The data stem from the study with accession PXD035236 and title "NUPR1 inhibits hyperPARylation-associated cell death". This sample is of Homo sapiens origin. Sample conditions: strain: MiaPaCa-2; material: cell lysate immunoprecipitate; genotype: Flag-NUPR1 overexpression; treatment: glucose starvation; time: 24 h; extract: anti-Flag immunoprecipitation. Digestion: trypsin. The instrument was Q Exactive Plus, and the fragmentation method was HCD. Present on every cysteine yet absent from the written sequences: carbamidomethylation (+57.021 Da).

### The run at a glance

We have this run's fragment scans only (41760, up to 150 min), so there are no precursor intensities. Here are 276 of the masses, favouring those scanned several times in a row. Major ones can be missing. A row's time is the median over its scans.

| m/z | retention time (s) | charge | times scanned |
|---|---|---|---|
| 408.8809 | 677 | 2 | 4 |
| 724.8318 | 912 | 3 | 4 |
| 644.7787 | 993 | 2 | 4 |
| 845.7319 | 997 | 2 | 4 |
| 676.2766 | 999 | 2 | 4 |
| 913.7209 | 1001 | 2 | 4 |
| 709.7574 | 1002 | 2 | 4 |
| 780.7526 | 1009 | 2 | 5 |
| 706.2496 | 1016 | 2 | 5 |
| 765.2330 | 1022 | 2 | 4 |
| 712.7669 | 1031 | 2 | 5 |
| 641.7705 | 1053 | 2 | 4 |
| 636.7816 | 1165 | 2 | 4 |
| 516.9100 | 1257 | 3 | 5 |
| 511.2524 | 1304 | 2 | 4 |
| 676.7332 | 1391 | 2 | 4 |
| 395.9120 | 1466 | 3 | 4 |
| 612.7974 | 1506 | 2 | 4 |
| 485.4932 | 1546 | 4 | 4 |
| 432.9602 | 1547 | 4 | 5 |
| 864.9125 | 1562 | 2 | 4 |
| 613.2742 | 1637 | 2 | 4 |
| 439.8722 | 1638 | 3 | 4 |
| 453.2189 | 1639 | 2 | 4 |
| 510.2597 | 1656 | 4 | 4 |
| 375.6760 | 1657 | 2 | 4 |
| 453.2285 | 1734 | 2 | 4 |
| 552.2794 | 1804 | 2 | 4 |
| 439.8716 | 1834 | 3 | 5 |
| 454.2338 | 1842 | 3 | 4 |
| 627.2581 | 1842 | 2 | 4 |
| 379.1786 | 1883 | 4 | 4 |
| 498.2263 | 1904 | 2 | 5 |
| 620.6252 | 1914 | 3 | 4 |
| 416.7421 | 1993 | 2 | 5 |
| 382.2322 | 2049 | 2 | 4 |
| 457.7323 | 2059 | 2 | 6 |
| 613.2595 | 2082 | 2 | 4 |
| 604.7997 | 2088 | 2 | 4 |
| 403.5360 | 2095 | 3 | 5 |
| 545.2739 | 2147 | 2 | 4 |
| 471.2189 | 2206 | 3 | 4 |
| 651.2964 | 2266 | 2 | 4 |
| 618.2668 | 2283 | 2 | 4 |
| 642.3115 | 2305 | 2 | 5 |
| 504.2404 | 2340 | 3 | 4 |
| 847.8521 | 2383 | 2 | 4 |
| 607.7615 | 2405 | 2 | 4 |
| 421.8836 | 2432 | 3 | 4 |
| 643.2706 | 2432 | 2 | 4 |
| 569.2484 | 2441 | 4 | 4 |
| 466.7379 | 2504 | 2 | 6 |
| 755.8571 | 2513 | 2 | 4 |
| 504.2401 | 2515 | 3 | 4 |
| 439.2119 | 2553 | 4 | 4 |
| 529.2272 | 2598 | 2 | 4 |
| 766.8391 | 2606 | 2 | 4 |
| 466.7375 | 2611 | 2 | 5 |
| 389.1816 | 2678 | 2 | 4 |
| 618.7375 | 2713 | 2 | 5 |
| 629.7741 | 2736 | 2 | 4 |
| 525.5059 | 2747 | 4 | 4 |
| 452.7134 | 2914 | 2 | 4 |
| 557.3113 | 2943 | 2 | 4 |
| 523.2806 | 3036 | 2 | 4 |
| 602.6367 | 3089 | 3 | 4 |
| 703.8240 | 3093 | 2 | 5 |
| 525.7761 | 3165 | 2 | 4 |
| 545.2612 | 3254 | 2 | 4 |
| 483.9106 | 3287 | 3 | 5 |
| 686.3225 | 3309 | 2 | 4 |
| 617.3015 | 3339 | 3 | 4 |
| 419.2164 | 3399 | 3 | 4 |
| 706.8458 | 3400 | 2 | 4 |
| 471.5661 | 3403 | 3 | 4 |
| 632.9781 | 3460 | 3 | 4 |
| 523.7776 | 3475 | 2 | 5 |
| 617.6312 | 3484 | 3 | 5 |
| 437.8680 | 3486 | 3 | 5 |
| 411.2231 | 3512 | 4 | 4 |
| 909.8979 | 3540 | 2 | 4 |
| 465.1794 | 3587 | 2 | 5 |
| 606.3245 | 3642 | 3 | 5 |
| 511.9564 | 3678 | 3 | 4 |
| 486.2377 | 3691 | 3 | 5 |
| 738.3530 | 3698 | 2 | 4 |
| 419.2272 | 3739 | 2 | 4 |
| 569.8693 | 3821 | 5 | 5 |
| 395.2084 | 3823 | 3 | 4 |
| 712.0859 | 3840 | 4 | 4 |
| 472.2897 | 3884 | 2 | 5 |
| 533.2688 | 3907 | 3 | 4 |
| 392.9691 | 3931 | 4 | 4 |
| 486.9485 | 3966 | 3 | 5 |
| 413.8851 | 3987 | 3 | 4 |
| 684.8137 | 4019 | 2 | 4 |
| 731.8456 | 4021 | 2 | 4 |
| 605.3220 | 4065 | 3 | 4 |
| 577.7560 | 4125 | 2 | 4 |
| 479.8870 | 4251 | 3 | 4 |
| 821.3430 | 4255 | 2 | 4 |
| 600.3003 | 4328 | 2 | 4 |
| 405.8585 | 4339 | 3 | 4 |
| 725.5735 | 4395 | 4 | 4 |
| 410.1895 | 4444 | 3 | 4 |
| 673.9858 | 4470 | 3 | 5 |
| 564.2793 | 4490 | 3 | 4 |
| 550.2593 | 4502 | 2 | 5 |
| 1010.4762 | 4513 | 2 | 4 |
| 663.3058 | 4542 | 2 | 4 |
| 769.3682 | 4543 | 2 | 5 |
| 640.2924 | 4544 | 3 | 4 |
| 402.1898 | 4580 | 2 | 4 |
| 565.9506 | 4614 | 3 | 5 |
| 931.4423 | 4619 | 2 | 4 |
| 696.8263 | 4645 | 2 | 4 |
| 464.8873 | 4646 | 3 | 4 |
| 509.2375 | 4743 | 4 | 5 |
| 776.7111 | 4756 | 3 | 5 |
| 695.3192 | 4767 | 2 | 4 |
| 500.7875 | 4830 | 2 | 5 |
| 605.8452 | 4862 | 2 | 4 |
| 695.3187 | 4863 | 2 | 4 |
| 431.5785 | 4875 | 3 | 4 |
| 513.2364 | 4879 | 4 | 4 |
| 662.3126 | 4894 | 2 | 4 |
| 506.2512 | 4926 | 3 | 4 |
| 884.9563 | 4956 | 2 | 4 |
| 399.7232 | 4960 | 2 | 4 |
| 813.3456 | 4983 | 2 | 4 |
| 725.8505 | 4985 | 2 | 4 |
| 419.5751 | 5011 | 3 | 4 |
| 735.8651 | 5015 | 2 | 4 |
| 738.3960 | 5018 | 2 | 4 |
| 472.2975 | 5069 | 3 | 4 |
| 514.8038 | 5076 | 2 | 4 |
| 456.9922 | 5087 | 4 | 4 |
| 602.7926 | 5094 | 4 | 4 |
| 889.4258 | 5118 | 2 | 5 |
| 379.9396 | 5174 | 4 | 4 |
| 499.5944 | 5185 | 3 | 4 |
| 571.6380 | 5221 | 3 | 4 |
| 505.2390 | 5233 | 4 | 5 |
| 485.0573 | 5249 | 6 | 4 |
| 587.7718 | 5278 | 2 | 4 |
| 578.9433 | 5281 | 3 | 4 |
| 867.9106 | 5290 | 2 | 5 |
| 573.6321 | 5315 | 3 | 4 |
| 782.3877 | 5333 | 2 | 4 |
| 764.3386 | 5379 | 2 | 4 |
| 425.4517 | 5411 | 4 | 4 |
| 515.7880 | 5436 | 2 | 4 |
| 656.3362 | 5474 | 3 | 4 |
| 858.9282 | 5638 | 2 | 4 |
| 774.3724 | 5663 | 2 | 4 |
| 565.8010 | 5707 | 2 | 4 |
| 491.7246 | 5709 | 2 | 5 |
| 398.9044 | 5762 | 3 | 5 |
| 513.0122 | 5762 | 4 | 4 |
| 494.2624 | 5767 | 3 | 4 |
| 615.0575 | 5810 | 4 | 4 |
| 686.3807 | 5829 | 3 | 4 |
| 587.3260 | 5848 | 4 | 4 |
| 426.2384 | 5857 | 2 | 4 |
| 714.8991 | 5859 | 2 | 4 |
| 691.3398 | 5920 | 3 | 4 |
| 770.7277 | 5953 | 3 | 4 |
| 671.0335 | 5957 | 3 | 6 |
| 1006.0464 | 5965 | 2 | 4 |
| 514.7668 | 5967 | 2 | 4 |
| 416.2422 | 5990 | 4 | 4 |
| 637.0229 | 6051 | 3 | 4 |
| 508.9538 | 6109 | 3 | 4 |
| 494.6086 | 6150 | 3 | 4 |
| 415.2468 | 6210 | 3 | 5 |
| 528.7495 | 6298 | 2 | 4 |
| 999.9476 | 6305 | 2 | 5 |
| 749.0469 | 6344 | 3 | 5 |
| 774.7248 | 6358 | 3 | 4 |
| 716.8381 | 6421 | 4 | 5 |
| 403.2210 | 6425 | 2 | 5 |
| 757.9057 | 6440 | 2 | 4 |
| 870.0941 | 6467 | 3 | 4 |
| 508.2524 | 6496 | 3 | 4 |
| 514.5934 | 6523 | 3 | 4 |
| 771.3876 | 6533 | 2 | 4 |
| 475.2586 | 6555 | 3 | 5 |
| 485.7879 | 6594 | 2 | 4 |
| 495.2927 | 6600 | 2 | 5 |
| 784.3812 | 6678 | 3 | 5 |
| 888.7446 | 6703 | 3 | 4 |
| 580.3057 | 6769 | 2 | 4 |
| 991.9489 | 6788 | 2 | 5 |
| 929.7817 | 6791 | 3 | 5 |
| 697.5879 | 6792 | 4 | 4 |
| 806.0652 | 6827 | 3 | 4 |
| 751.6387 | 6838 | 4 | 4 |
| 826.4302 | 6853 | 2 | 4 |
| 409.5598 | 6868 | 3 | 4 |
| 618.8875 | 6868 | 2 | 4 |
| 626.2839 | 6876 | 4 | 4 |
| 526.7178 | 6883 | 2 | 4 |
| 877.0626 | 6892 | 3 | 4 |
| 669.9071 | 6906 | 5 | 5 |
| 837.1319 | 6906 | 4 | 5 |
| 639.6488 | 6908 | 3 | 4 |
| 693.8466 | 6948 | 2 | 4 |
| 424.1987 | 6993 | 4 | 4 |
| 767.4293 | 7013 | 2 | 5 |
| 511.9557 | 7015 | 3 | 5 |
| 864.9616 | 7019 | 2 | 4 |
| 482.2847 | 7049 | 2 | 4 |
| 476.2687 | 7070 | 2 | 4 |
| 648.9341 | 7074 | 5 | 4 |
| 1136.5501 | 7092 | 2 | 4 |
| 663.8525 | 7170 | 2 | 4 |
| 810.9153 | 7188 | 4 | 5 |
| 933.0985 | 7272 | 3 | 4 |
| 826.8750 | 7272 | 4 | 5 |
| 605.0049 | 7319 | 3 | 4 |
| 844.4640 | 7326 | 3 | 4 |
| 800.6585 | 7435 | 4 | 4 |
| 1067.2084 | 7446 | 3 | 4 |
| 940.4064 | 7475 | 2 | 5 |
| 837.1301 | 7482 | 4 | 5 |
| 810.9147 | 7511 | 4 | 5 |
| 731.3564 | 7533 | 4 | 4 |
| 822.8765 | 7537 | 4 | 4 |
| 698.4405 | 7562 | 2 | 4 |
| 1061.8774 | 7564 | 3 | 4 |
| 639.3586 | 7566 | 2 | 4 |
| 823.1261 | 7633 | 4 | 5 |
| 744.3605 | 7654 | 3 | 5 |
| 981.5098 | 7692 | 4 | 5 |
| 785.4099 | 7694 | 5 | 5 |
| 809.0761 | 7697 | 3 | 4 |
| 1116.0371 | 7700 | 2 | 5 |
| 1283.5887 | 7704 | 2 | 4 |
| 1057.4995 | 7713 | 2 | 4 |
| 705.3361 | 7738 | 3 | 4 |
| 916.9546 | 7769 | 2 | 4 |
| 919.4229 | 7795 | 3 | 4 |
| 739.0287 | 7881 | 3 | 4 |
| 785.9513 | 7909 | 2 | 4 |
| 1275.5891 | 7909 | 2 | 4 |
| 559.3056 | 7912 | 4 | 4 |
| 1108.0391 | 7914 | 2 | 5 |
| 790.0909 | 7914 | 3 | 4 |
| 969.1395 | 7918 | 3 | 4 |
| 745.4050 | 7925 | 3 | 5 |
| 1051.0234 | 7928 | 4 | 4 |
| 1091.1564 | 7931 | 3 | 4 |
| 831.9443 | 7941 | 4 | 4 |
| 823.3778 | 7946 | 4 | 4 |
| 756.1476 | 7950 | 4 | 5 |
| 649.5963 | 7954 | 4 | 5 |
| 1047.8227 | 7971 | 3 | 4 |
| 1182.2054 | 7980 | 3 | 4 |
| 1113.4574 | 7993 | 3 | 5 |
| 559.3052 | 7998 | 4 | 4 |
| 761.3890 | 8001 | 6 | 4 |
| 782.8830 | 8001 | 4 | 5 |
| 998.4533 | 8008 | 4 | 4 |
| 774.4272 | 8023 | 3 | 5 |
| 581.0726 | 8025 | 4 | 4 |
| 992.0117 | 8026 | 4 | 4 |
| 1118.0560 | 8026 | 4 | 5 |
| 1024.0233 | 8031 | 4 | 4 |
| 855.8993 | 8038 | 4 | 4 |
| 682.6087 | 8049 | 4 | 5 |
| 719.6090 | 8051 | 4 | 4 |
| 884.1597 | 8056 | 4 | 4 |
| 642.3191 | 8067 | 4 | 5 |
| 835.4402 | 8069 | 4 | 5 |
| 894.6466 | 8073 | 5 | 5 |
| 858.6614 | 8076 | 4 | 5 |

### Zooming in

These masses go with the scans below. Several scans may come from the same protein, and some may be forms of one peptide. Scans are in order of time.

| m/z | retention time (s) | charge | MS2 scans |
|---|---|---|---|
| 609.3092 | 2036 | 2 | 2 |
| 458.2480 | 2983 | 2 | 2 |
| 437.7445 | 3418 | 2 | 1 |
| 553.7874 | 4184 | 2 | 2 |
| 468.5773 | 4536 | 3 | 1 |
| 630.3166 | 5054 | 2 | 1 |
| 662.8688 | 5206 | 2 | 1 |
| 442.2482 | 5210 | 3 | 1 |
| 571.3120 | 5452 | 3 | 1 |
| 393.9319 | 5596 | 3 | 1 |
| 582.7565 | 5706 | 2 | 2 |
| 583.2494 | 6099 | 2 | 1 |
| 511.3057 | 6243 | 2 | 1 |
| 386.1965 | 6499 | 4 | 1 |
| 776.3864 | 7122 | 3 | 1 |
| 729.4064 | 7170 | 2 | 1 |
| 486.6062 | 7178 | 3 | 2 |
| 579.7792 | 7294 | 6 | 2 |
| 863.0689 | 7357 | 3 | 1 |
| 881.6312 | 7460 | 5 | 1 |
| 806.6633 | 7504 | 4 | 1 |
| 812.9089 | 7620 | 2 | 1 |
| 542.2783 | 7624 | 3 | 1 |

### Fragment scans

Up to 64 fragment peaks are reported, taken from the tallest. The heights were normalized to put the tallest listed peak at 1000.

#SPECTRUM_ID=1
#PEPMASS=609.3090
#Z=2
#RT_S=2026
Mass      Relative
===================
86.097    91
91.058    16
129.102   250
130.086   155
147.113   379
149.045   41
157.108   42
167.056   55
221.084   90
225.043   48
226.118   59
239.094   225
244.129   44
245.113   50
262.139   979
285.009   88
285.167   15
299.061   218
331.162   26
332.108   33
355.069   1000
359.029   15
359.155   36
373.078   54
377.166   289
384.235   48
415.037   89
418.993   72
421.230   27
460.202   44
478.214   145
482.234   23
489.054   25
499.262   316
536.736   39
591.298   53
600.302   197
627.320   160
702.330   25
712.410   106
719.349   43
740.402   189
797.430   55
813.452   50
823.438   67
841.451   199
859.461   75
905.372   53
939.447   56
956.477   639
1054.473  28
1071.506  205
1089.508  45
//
Peaks accounted for:
147.11	y1 +K
262.14	y2 +D
377.17	y3 +D
712.41	b7
841.45	b8 +E
421.23	b8 2+
956.48	b9 +D
1071.51	b10 +D
129.10	y1-H2O
130.09	y1-NH3
244.13	y2-H2O
245.11	y2-NH3
359.16	y3-H2O
823.44	b8-H2O
939.45	b9-NH3
1054.47	b10-NH3
813.45	a8
600.30	p-H2O 2+
460.20	int. SKED
Interpretation: GSRVPSKEDDK [0.90]
From: Glutamate receptor ionotropic, delta-2 (GRID2, O43424)

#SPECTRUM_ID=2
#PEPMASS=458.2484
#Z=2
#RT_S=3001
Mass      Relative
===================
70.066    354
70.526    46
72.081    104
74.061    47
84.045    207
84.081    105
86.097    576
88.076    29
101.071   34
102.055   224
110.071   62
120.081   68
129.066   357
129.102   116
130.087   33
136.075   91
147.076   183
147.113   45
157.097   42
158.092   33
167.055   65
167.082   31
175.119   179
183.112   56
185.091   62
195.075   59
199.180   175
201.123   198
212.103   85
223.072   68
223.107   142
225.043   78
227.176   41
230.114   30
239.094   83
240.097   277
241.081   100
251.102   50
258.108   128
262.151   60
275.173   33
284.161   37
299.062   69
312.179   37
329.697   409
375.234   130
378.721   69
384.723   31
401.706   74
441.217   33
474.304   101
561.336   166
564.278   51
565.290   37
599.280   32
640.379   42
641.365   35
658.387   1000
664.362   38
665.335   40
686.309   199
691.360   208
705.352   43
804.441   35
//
Peaks accounted for:
175.12	y1 +R
262.15	y2 +S
375.23	y3 +L
474.30	y4 +V
561.34	y5 +S
658.39	y6 +P
329.70	y6 2+
258.11	b2 +EQ
158.09	y1-NH3
640.38	y6-H2O
641.37	y6-NH3
384.72	y7-H2O 2+
240.10	b2-H2O
241.08	b2-NH3
102.06	a1
230.11	a2
157.10	int. PS-CO
167.08	int. PS-H2O
183.11	int. LS-H2O
185.09	int. PS
201.12	int. LS
284.16	int. PSV
70.07	immonium P
72.08	immonium V
84.05	immonium E-H2O
86.10	immonium L/I
101.07	immonium Q
Interpretation: EQPSVLSR [0.99]
From: Leucine zipper protein 1 (LUZP1, Q86V48)

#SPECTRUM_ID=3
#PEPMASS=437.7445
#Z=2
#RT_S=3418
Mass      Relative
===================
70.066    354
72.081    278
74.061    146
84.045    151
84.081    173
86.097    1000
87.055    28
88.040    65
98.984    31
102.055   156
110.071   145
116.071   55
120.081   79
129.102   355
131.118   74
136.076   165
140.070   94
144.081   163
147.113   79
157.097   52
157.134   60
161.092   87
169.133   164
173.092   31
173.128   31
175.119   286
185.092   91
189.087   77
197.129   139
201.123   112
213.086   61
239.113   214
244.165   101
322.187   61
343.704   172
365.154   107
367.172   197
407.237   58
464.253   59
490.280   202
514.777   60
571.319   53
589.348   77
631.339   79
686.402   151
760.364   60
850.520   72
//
Peaks accounted for:
175.12	y1 +R
490.28	y4 +IMA
589.35	y5 +V
686.40	y6 +P
343.70	y6 2+
189.09	b2 +TS
74.06	a1
161.09	a2
157.10	int. SP-CO
169.13	int. PV-CO
185.09	int. SP
197.13	int. PV
70.07	immonium P
72.08	immonium V
86.10	immonium L/I
Interpretation: TSPVIMAR [0.95]
From: Rho guanine nucleotide exchange factor 11 (ARHGEF11, O15085)

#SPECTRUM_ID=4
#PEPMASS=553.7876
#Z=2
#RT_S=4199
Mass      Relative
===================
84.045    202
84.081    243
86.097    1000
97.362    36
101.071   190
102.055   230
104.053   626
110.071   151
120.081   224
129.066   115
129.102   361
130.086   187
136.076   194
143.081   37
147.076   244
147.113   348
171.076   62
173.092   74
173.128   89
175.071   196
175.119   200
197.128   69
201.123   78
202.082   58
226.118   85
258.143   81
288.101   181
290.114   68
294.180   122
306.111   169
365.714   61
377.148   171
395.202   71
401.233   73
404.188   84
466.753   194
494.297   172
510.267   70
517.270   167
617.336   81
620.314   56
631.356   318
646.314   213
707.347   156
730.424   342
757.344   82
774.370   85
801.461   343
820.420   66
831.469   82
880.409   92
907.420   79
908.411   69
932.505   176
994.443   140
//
Peaks accounted for:
147.11	y1 +K
294.18	y2 +F
494.30	y4 +SL
631.36	y5 +H
730.42	y6 +V
365.71	y6 2+
801.46	y7 +A
401.23	y7 2+
932.51	y8 +M
466.75	y8 2+
510.27	y9 2+ +S
175.07	b2 +SS
306.11	b3 +M
377.15	b4 +A
129.10	y1-H2O
130.09	y1-NH3
288.10	b3-H2O
147.08	a2
173.13	int. SL-CO
201.12	int. SL
290.11	int. SMA
395.20	int. AVHS
84.08	immonium K-NH3
86.10	immonium L/I
104.05	immonium M
110.07	immonium H
120.08	immonium F
Interpretation: SSMAVHSLFK [0.99]
From: CD109 antigen (CD109, Q6YHK3)

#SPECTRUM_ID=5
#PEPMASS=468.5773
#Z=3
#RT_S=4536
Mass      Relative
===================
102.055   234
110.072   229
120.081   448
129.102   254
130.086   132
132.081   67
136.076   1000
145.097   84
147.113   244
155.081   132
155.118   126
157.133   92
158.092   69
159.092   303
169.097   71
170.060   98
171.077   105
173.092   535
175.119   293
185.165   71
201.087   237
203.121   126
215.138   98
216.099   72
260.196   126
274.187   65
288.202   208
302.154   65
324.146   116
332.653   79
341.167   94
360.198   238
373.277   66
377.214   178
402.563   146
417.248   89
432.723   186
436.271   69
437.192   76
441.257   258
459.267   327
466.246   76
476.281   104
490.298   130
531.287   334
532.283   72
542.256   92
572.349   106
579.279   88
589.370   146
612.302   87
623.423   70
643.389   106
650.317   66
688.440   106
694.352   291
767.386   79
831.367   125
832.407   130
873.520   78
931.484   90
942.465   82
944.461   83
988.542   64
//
Peaks accounted for:
147.11	y1 +K
260.20	y2 +L
373.28	y3 +I
623.42	y5 +HI
873.52	y7 +SY
988.54	y8 +D
201.09	b2 +AE
129.10	y1-H2O
130.09	y1-NH3
173.09	a2
102.06	immonium E
110.07	immonium H
136.08	immonium Y
Interpretation: AETNDSYHIILK [0.99]
From: Alpha-globin transcription factor CP2 (TFCP2, Q12800)

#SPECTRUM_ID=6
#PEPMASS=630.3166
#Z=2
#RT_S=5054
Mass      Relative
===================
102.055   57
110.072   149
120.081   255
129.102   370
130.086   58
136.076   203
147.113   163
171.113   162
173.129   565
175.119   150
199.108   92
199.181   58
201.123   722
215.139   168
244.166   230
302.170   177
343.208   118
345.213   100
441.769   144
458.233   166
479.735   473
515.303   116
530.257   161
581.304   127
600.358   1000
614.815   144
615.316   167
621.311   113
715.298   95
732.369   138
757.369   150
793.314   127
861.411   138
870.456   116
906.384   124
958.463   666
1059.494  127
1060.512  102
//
Peaks accounted for:
147.11	y1 +K
244.17	y2 +P
345.21	y3 +T
732.37	y6 +NSW
861.41	y7 +E
958.46	y8 +P
479.74	y8 2+
530.26	y9 2+ +T
201.12	b2 +SL
302.17	b3 +T
129.10	y1-H2O
130.09	y1-NH3
173.13	a2
621.31	p-H2O 2+
171.11	int. TP-CO
199.11	int. TP
215.14	int. LT
102.06	immonium E
Interpretation: SLTPENSWTPK [0.99]
From: CD109 antigen (CD109, Q6YHK3)

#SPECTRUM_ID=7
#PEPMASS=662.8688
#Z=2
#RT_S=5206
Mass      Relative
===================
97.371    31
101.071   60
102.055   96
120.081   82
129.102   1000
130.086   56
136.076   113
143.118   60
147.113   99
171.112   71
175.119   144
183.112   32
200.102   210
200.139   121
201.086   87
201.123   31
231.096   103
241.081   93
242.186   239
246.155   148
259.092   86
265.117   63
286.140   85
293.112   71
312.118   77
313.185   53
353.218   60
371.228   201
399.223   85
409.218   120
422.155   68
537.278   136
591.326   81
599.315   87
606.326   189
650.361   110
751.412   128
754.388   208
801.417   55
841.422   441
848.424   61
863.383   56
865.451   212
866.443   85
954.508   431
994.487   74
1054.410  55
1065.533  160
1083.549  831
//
Peaks accounted for:
175.12	y1 +R
591.33	y5
754.39	y6 +Y
841.42	y7 +S
954.51	y8 +L
1083.55	y9 +E
606.33	y10 2+ +K
242.19	b2 +LK
371.23	b3 +E
865.45	b7
1065.53	y9-H2O
353.22	b3-H2O
848.42	b7-NH3
183.11	int. LS-H2O
201.12	int. LS
102.06	immonium E
136.08	immonium Y
Interpretation: LKELSYMVVSR [0.99]
From: CD109 antigen (CD109, Q6YHK3)

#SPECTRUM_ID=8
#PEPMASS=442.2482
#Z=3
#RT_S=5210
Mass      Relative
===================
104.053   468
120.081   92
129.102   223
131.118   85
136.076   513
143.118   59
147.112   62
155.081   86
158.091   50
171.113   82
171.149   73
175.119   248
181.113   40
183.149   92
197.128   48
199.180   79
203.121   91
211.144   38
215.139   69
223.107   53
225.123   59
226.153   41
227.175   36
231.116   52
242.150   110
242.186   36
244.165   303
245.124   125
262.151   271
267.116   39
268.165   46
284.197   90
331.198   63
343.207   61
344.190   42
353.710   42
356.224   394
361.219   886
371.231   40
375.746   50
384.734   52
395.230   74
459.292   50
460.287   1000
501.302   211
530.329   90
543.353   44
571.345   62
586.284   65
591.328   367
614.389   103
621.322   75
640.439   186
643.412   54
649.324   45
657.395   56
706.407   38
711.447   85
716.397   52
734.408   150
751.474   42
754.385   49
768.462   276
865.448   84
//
The same neutral mass as scan 7, in a different charge state and at about the same time. The peaks in common include scan 7's b2, b3, b7, y1, y5 and y6.
Peaks accounted for:
175.12	y1 +R
262.15	y2 +S
361.22	y3 +V
181.11	y3 2+
460.29	y4 +V
591.33	y5 +M
754.39	y6 +Y
242.19	b2 +LK
371.23	b3 +E
571.35	b5 +LS
734.41	b6 +Y
865.45	b7 +M
158.09	y1-NH3
245.12	y2-NH3
343.21	y3-H2O
344.19	y3-NH3
716.40	b6-H2O
543.35	a5
203.12	int. MV-CO
231.12	int. MV
104.05	immonium M
136.08	immonium Y
Interpretation: LKELSYMVVSR [0.98]
From: CD109 antigen (CD109, Q6YHK3)

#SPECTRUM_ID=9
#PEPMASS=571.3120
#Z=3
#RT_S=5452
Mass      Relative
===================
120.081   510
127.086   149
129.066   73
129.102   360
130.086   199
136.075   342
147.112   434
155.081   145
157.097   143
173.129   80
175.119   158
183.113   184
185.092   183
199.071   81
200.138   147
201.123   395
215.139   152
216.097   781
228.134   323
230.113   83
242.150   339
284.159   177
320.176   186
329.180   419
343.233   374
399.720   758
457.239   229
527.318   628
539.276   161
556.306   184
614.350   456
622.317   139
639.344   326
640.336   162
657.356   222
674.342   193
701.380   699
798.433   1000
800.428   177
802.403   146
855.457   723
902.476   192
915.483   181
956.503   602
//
Peaks accounted for:
147.11	y1 +K
343.23	y3 +PV
527.32	y5 +PS
614.35	y6 +S
701.38	y7 +S
798.43	y8 +P
399.72	y8 2+
855.46	y9 +G
956.50	y10 +T
216.10	b2 +TN
329.18	b3 +I
457.24	b4 +Q
556.31	b5 +V
657.36	b6 +T
129.10	y1-H2O
130.09	y1-NH3
199.07	b2-NH3
539.28	b5-NH3
639.34	b6-H2O
127.09	int. GP-CO
155.08	int. GP
157.10	int. PS-CO
173.13	int. VT-CO
183.11	int. VT-H2O
185.09	int. PS
200.14	int. NI-CO
201.12	int. VT
228.13	int. NI
242.15	int. IQ
284.16	int. SPV
Interpretation: TNIQVTVTGPSSPSPVK [0.99]
From: CD109 antigen (CD109, Q6YHK3)

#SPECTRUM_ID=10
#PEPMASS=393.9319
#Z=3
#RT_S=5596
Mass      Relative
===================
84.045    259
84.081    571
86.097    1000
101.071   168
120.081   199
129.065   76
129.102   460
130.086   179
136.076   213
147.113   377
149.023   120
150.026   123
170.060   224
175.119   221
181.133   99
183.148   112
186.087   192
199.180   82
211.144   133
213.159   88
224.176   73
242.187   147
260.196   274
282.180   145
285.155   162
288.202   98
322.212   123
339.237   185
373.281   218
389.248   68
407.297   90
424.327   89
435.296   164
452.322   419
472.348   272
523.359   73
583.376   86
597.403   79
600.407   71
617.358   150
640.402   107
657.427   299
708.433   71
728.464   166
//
Peaks accounted for:
147.11	y1 +K
260.20	y2 +L
373.28	y3 +L
472.35	y4 +V
600.41	y5 +Q
657.43	y6 +G
728.46	y7 +A
242.19	b2 +KL
339.24	b3 +P
452.32	b4 +L
523.36	b5 +A
708.43	b7 +GQ
129.10	y1-H2O
130.09	y1-NH3
583.38	y5-NH3
640.40	y6-NH3
224.18	b2-H2O
322.21	b3-NH3
435.30	b4-NH3
282.18	b6-NH3 2+
424.33	a4
129.07	int. AG
183.15	int. LP-CO
186.09	int. GQ
211.14	int. LP
213.16	int. VL
285.16	int. GQV
84.05	immonium Q-NH3
84.08	immonium K-NH3
86.10	immonium L/I
101.07	immonium Q
Interpretation: KLPLAGQVLLK [0.99]
From: Insulin-like growth factor 2 mRNA-binding protein 2 (IGF2BP2, Q9Y6M1)

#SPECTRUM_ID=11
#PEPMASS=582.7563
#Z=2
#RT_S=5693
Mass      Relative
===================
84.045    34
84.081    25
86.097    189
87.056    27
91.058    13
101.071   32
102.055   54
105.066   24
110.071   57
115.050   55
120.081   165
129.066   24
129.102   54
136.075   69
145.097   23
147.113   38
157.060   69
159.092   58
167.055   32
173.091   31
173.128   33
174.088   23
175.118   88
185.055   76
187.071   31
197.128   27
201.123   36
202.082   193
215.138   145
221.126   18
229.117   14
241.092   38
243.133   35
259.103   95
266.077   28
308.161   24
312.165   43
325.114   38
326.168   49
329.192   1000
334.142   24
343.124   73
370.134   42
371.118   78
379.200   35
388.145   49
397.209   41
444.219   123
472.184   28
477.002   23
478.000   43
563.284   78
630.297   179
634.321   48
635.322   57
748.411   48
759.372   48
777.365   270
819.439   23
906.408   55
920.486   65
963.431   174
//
Peaks accounted for:
175.12	y1 +R
329.19	y3 +PG
444.22	y4 +D
630.30	y5 +W
777.37	y6 +F
906.41	y7 +E
963.43	y8 +G
202.08	b2 +SN
259.10	b3 +G
388.15	b4 +E
312.17	y3-NH3
185.06	b2-NH3
241.09	b3-H2O
370.13	b4-H2O
371.12	b4-NH3
174.09	a2
187.07	int. GE
84.05	immonium E-H2O
87.06	immonium N
102.06	immonium E
120.08	immonium F
159.09	immonium W
Interpretation: SNGEFWDPGR [0.99]
From: CD109 antigen (CD109, Q6YHK3)

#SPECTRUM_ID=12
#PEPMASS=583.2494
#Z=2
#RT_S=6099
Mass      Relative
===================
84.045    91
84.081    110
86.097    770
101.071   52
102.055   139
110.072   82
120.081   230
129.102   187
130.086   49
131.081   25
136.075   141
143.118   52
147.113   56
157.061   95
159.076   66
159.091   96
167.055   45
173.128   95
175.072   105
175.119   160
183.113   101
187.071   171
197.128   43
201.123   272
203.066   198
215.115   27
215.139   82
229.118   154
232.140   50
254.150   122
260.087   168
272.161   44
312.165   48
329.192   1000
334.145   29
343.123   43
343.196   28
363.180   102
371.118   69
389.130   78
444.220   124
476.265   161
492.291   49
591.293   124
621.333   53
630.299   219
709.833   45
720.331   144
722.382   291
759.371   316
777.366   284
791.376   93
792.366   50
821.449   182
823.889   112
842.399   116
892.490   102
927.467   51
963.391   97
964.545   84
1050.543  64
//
Compared with scan 11, the neutral mass is about 0.99 Da heavier. Shared peaks include that scan's y1, y3, y4, y5 and y6. Shifted by that mass: that scan's b2 to 203.07, b3 to 260.09, b4 to 389.13.
Peaks accounted for:
175.12	y1 +R
232.14	y2 +G
329.19	y3 +P
444.22	y4 +D
630.30	y5 +W
777.37	y6 +F
203.07	b2 +SN(+0.98)
260.09	b3 +G
389.13	b4 +E
215.12	y2-NH3
312.17	y3-NH3
371.12	b4-H2O
175.07	a2
84.05	immonium E-H2O
102.06	immonium E
120.08	immonium F
159.09	immonium W
Interpretation: SN(+0.98)GEFWDPGR [0.98]
From: CD109 antigen (CD109, Q6YHK3)

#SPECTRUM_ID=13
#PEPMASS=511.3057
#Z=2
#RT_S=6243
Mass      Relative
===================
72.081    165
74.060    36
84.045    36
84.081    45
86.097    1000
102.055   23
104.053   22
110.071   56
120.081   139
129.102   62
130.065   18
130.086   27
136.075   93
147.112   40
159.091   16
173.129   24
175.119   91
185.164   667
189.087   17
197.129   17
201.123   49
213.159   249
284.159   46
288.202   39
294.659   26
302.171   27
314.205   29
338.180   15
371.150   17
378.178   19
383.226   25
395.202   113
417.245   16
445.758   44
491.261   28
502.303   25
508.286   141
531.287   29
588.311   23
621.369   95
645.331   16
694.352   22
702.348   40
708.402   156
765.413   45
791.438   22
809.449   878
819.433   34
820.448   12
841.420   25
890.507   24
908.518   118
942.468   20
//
Peaks accounted for:
175.12	y1 +R
338.18	y2 +Y
395.20	y3 +G
508.29	y4 +L
621.37	y5 +L
708.40	y6 +S
809.45	y7 +T
908.52	y8 +V
213.16	b2 +IV
314.21	b3 +T
378.18	y3-NH3
491.26	y4-NH3
791.44	y7-H2O
890.51	y8-H2O
445.76	y8-H2O 2+
383.23	b4-H2O
185.16	a2
502.30	p-H2O 2+
173.13	int. VT-CO
189.09	int. TS
201.12	int. VT
284.16	int. TSL-H2O
302.17	int. TSL
72.08	immonium V
74.06	immonium T
86.10	immonium L/I
136.08	immonium Y
Interpretation: IVTSLLGYR [0.99]
From: CD109 antigen (CD109, Q6YHK3)

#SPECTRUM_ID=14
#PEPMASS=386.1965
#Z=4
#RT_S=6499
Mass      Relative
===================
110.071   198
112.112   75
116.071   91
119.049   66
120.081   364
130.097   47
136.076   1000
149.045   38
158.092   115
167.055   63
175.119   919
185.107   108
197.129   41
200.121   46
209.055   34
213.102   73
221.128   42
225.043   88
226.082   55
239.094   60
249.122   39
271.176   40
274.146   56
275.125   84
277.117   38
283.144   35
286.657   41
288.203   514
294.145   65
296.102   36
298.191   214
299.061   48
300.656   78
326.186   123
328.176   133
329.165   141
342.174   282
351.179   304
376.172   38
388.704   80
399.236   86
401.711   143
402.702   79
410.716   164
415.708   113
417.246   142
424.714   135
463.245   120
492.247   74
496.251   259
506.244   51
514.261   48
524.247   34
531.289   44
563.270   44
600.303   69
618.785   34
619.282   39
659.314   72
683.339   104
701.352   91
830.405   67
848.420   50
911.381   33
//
Peaks accounted for:
175.12	y1 +R
288.20	y2 +L
417.25	y3 +E
531.29	y4 +N
463.25	b3 +IWY
600.30	b4 +H
300.66	b4 2+
701.35	b5 +T
351.18	b5 2+
848.42	b6 +F
424.71	b6 2+
506.24	b7 2+ +Y
563.27	b8 2+ +N
158.09	y1-NH3
271.18	y2-NH3
399.24	y3-H2O
200.12	y3-H2O 2+
514.26	y4-NH3
683.34	b5-H2O
342.17	b5-H2O 2+
830.41	b6-H2O
415.71	b6-H2O 2+
618.79	b9-H2O 2+
619.28	b9-NH3 2+
110.07	immonium H
120.08	immonium F
136.08	immonium Y
Interpretation: IWYHTFYNELR [0.90]
From: Beta-actin-like protein 2 (ACTBL2, Q562R1)

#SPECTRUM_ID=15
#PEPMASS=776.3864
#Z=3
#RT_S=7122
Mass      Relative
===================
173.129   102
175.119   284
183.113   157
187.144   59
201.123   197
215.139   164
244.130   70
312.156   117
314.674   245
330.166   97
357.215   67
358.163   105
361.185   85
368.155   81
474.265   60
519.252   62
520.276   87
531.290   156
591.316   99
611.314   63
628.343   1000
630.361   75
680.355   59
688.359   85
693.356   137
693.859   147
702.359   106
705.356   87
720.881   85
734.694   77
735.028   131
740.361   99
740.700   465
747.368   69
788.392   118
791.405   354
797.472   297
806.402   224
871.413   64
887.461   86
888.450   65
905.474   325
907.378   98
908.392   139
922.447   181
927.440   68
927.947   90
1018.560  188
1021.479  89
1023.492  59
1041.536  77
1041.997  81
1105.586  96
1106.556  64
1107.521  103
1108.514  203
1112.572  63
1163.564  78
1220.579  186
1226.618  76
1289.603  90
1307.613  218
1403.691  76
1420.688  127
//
Peaks accounted for:
175.12	y1 +R
361.19	y3 +AD
474.27	y4 +I
531.29	y5 +G
628.34	y6 +P
314.67	y6 2+
791.41	y7 +Y
1021.48	y9 +T(-18.01)M(+15.99)
1108.51	y10 +S
244.13	b2 +KD
357.22	b3 +L
520.28	b4 +Y
591.32	b5 +A
705.36	b6 +N
806.40	b7 +T
905.47	b8 +V
1018.56	b9 +L
1105.59	b10 +S
927.44	b18 2+
611.31	y6-NH3
788.39	b7-H2O
887.46	b8-H2O
888.45	b8-NH3
173.13	int. TV-CO
183.11	int. TV-H2O
201.12	int. TV
927.95	b18 2+ M+1
Interpretation: KDLYANTVLSGGST(-18.01)M(+15.99)YPGIADR [0.70]; KDLYANTVLSGGS(-18.01)TM(+15.99)YPGIADR [0.20]
From: Beta-actin-like protein 2 (ACTBL2, Q562R1)

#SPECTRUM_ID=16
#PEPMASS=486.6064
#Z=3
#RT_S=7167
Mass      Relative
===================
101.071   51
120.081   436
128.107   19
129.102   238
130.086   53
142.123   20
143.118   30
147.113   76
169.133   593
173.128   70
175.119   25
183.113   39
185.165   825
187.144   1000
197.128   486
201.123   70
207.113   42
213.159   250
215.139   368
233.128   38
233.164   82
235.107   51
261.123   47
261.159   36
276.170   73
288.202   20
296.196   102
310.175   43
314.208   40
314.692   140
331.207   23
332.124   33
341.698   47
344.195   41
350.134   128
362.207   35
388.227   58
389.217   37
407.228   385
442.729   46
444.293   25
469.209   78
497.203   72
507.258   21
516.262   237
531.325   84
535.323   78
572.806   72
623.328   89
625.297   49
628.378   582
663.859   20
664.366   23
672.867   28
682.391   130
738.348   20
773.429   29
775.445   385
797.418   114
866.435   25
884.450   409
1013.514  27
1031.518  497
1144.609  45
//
Peaks accounted for:
147.11	y1 +K
310.18	y2 +Y
407.23	y3 +P
535.32	y4 +K
682.39	y5 +F
341.70	y5 2+
797.42	y6 +D
884.45	y7 +S
442.73	y7 2+
1031.52	y8 +F
516.26	y8 2+
1144.61	y9 +L
572.81	y9 2+
623.33	y10 2+ +T
672.87	y11 2+ +V
213.16	b2 +IV
314.21	b3 +T
129.10	y1-H2O
130.09	y1-NH3
389.22	y3-H2O
866.44	y7-H2O
1013.51	y8-H2O
507.26	y8-H2O 2+
663.86	y11-H2O 2+
296.20	b3-H2O
185.17	a2
173.13	int. VT-CO
183.11	int. VT-H2O
187.14	int. TL-CO
197.13	int. TL-H2O
201.12	int. VT
207.11	int. FS-CO
215.14	int. TL
233.13	int. PY-CO
233.16	int. LF-CO
235.11	int. FS
261.12	int. PY
261.16	int. LF
276.17	int. FK
332.12	int. FSD-H2O
344.20	int. TLF-H2O
350.13	int. FSD
362.21	int. TLF
497.20	int. FSDF
120.08	immonium F
664.37	y11-H2O 2+ M+1
Interpretation: IVTLFSDFKPYK [0.99]
From: CD109 antigen (CD109, Q6YHK3)

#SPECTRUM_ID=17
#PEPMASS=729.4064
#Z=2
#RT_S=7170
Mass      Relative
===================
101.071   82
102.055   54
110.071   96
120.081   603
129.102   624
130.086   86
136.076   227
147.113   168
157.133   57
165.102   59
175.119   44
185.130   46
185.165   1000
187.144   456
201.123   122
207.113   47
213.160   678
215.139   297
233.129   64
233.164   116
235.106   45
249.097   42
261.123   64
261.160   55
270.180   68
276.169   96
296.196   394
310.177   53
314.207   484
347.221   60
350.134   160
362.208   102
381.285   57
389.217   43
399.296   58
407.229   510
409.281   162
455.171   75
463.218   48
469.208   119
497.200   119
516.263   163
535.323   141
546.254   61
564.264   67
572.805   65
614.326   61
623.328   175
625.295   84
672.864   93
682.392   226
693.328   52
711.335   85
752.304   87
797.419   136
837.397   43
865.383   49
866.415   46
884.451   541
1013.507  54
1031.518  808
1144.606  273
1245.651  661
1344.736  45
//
Same neutral mass as scan 16, at another charge and at about the same time. The peaks in common include that scan's y6, y7, y8, y8 2+, y9, y9 2+, y10 2+ and y11 2+.
Peaks accounted for:
147.11	y1 +K
310.18	y2 +Y
407.23	y3 +P
535.32	y4 +K
682.39	y5 +F
797.42	y6 +D
884.45	y7 +S
1031.52	y8 +F
516.26	y8 2+
1144.61	y9 +L
572.81	y9 2+
1245.65	y10 +T
623.33	y10 2+
672.86	y11 2+ +V
213.16	b2 +IV
314.21	b3 +T
129.10	y1-H2O
130.09	y1-NH3
389.22	y3-H2O
1013.51	y8-H2O
614.33	y10-H2O 2+
296.20	b3-H2O
409.28	b4-H2O
185.17	a2
187.14	int. TL-CO
201.12	int. VT
207.11	int. FS-CO
215.14	int. TL
233.13	int. PY-CO
233.16	int. LF-CO
235.11	int. FS
261.12	int. PY
261.16	int. LF
276.17	int. FK
350.13	int. FSD
362.21	int. TLF
463.22	int. LFSD
497.20	int. FSDF
120.08	immonium F
136.08	immonium Y
Interpretation: IVTLFSDFKPYK [0.99]
From: CD109 antigen (CD109, Q6YHK3)

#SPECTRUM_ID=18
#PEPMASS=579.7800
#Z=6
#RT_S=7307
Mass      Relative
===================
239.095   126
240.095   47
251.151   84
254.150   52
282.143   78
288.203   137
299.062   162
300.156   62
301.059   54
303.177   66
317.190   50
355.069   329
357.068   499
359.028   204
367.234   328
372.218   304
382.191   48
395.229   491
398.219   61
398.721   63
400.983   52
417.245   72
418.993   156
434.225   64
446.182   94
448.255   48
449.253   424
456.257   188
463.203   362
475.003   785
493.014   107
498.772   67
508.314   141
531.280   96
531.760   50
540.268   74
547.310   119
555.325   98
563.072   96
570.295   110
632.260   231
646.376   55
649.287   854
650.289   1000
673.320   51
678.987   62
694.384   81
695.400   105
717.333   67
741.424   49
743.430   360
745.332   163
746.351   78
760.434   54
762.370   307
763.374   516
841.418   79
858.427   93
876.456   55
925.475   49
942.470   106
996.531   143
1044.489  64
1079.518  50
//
Peaks accounted for:
288.20	y2 +LR
417.25	y3 +E
531.28	y4 +N
841.42	y6 +FY
942.47	y7 +T
1079.52	y8 +H
540.27	y8 2+
678.99	y15 3+
717.33	y16 3+ +D
531.76	y8-NH3 2+
Interpretation: YPIEHGIITNWDDM(+15.99)EKIWHHTFYNELR [0.45]

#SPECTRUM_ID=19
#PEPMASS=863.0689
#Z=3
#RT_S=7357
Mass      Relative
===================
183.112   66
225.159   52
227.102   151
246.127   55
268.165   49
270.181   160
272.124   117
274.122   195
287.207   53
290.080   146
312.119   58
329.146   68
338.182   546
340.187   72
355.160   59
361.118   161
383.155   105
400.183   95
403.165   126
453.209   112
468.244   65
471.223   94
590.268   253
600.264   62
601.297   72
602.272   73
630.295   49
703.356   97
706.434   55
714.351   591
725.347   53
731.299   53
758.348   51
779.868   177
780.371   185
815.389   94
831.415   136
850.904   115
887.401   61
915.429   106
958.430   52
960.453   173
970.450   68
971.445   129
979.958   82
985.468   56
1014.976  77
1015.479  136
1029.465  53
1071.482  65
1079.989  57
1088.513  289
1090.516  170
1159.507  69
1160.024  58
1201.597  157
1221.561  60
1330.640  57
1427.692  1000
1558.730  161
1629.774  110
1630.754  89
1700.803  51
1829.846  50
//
Peaks accounted for:
338.18	y2 +YR
453.21	y3 +D
590.27	y4 +H
703.36	y5 +I
831.42	y6 +Q
960.45	y7 +E
1088.51	y8 +Q
1201.60	y9 +I
601.30	y9 2+
1330.64	y10 +E
1427.69	y11 +P
714.35	y11 2+
1558.73	y12 +M
779.87	y12 2+
1629.77	y13 +A
815.39	y13 2+
1700.80	y14 +A
850.90	y14 2+
1829.85	y15 +E
915.43	y15 2+
1014.98	y17 2+ +AQ
1159.51	y19 2+ +CE
270.18	b3 +GVL
630.30	b6 +CEA
758.35	b7 +Q
887.40	b8 +E
958.43	b9 +A
1029.47	b10 +A
1071.48	y8-NH3
970.45	y16-H2O 2+
227.10	int. PE
246.13	int. LC-CO
272.12	int. EAA
274.12	int. LC
290.08	int. CE
329.15	int. EAQ
340.19	int. PEI
361.12	int. CEA
400.18	int. AQEA
403.17	int. LCE
468.24	int. PEIQ
471.22	int. MPEI
725.35	int. PEIQEQ
780.37	y12 2+ M+1
1015.48	y17 2+ M+1
Interpretation: GVLCEAQEAAMPEIQEQIHDYR [0.99]
From: Rho guanine nucleotide exchange factor 11 (ARHGEF11, O15085)

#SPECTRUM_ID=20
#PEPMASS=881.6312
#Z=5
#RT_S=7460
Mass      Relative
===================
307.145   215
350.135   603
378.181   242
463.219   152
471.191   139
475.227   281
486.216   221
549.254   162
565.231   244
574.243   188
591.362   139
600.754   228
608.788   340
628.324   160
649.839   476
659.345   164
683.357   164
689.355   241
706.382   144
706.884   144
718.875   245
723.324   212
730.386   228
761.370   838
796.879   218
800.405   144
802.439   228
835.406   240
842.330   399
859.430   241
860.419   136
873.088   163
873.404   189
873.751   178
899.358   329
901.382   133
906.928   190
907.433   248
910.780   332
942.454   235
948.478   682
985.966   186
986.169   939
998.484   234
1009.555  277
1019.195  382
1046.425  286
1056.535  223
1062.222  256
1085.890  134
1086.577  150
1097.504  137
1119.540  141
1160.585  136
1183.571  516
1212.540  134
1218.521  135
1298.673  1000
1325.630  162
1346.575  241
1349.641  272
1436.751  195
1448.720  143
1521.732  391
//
Peaks accounted for:
307.15	y2 +CK
378.18	y3 +A
628.32	y5 +HI
800.41	y7 +TA
1097.50	y9 +CH
549.25	y9 2+
1212.54	y10 +D
1521.73	y13 +PVL
761.37	y13 2+
796.88	y14 2+ +A
906.93	y16 2+ +GY
942.45	y17 2+ +A
985.97	y18 2+ +S
1183.57	y22 2+
873.09	y24 3+ +NH
910.78	y25 3+ +L
948.48	y26 3+ +I
986.17	y27 3+ +I
1019.20	y28 3+ +V
842.33	b8
899.36	b9 +G
1046.43	b10 +F
1218.52	b12 +TA
1346.58	b13 +Q
471.19	int. PPM(+15.99)E
907.43	y16 2+ M+1
Interpretation: NDPPM(+15.99)EAAGFTAQVIILNHPGQISAGYAPVLDCHTAHIACK at M+3 [0.90]

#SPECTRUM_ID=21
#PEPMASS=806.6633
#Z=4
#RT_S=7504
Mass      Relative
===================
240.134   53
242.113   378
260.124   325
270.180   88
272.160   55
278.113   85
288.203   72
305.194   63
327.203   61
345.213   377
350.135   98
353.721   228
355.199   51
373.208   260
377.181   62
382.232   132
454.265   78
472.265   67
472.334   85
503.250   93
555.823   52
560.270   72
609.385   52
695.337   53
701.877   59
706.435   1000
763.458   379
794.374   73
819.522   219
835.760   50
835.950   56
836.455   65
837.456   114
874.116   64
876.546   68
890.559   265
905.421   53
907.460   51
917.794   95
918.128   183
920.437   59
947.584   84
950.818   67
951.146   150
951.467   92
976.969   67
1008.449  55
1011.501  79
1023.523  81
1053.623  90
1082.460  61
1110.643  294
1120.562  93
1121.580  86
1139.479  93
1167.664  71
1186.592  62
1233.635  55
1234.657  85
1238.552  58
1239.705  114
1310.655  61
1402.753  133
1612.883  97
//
Peaks accounted for:
288.20	y2 +LR
609.39	y5 +HAI
305.19	y5 2+
706.44	y6 +P
353.72	y6 2+
819.52	y7 +L
890.56	y8 +A
1053.62	y9 +Y
1110.64	y10 +G
555.82	y10 2+
1402.75	y12 +YE
701.88	y12 2+
1612.88	y14 +PI
951.15	y26 3+
260.12	b3 +TTG
373.21	b4 +I
345.21	y6-NH3 2+
242.11	b3-H2O
355.20	b4-H2O
454.27	b5-H2O
270.18	int. GIV
272.16	int. TGI
350.14	int. YEG
503.25	int. PIYE
560.27	int. PIYEG
Interpretation: TTGIVMDS(+27.99)GDGVTHIVPIYEGYALPHAILR [0.25]; TTGIVMDSGDGVT(+27.99)HIVPIYEGYALPHAILR [0.10]
From: Beta-actin-like protein 2 (ACTBL2, Q562R1), if the peptide is right

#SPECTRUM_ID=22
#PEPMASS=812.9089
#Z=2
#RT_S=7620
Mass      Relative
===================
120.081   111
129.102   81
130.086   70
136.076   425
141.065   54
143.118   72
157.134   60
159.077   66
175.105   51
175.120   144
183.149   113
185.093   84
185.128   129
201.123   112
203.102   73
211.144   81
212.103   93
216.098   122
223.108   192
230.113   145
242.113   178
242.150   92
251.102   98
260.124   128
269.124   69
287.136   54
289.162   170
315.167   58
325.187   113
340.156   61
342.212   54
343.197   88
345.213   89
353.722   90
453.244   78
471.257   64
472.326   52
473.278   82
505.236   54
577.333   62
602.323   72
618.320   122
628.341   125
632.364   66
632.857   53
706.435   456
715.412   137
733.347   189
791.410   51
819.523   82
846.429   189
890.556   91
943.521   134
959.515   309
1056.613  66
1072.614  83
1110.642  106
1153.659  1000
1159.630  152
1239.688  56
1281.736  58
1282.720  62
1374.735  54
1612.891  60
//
Peaks accounted for:
175.12	y1 +R
289.16	y2 +N
505.24	y4 +TD
618.32	y5 +L
733.35	y6 +D
846.43	y7 +L
959.52	y8 +L
1159.63	y10 +SI
251.10	b2 +SY
471.26	y8-H2O 2+
223.11	a2
136.08	immonium Y
Interpretation: SYSQSILLDLTDNR [0.99]
From: CD109 antigen (CD109, Q6YHK3)

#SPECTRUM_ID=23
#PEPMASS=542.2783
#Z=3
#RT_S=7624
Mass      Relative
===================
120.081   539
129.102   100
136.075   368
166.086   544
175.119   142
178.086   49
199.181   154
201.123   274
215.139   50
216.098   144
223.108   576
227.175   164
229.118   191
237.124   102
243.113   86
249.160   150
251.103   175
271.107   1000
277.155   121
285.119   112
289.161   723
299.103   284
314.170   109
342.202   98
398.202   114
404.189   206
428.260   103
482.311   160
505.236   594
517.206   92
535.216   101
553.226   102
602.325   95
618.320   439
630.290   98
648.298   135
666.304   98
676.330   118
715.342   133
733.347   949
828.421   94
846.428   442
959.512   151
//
Same neutral mass as scan 22, at another charge and at about the same time. Shared peaks include scan 22's b2, y1, y2, y4, y5, y6, y7 and y8.
Peaks accounted for:
175.12	y1 +R
289.16	y2 +N
404.19	y3 +D
505.24	y4 +T
618.32	y5 +L
733.35	y6 +D
846.43	y7 +L
959.51	y8 +L
251.10	b2 +SY
553.23	b5 +SQS
666.30	b6 +I
715.34	y6-H2O
828.42	y7-H2O
535.22	b5-H2O
648.30	b6-H2O
223.11	a2
199.18	int. IL-CO
201.12	int. SI
215.14	int. LT
216.10	int. SQ
227.18	int. IL
229.12	int. LD
342.20	int. LLD
136.08	immonium Y
Interpretation: SYSQSILLDLTDNR [0.99]
From: CD109 antigen (CD109, Q6YHK3)

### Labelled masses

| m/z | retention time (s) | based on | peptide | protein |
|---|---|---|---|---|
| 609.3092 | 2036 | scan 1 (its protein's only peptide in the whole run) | GSRVPSKEDDK | GRID2 (rests on one peptide) |
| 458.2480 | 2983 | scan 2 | EQPSVLSR | LUZP1 |
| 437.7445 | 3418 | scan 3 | TSPVIMAR | ARHGEF11 |
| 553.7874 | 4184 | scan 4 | SSMAVHSLFK | CD109 |
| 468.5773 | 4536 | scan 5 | AETNDSYHIILK | TFCP2 |
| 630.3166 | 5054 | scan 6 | SLTPENSWTPK | CD109 |
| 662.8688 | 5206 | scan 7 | LKELSYMVVSR | CD109 |
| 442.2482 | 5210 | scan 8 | LKELSYMVVSR | CD109 |
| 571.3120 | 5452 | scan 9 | TNIQVTVTGPSSPSPVK | CD109 |
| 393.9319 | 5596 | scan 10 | KLPLAGQVLLK | IGF2BP2 |
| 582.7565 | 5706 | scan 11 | SNGEFWDPGR | CD109 |
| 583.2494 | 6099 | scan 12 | SN(+0.98)GEFWDPGR | CD109 |
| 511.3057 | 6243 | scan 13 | IVTSLLGYR | CD109 |
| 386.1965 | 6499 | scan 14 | IWYHTFYNELR | ACTBL2 |
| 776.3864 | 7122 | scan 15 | KDLYANTVLSGGST(-18.01)M(+15.99)YPGIADR (site uncertain) | ACTBL2 |
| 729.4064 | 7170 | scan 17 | IVTLFSDFKPYK | CD109 |
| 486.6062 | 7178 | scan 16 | IVTLFSDFKPYK | CD109 |
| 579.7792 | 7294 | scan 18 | YPIEHGIITNWDDM(+15.99)EKIWHHTFYNELR (only a guess) | - |
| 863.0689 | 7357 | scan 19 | GVLCEAQEAAMPEIQEQIHDYR | ARHGEF11 |
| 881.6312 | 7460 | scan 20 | NDPPM(+15.99)EAAGFTAQVIILNHPGQISAGYAPVLDCHTAHIACK at M+3 | - |
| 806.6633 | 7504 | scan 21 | TTGIVMDS(+27.99)GDGVTHIVPIYEGYALPHAILR (only a guess) | ACTBL2, if the peptide is right |
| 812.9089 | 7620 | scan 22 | SYSQSILLDLTDNR | CD109 |
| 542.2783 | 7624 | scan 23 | SYSQSILLDLTDNR | CD109 |

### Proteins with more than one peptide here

- Scans 3 and 19: 2 peptides of Rho guanine nucleotide exchange factor 11 (ARHGEF11, O15085). These scans cover residues 254-261 and 399-420 of its 1522 residues.
- Scans 4, 6, 7, 8, 9, 11, 12, 13, 16, 17, 22 and 23: 8 peptides of CD109 antigen (CD109, Q6YHK3). These scans cover residues 150-161, 452-461, 493-503, 518-528, 859-872, 1023-1032, 1052-1060 and 1203-1219 of its 1445 residues.
- Scans 14 and 15: 2 peptides of Beta-actin-like protein 2 (ACTBL2, Q562R1). These scans cover residues 86-96 and 292-313 of its 376 residues. Scan 21 may belong here too.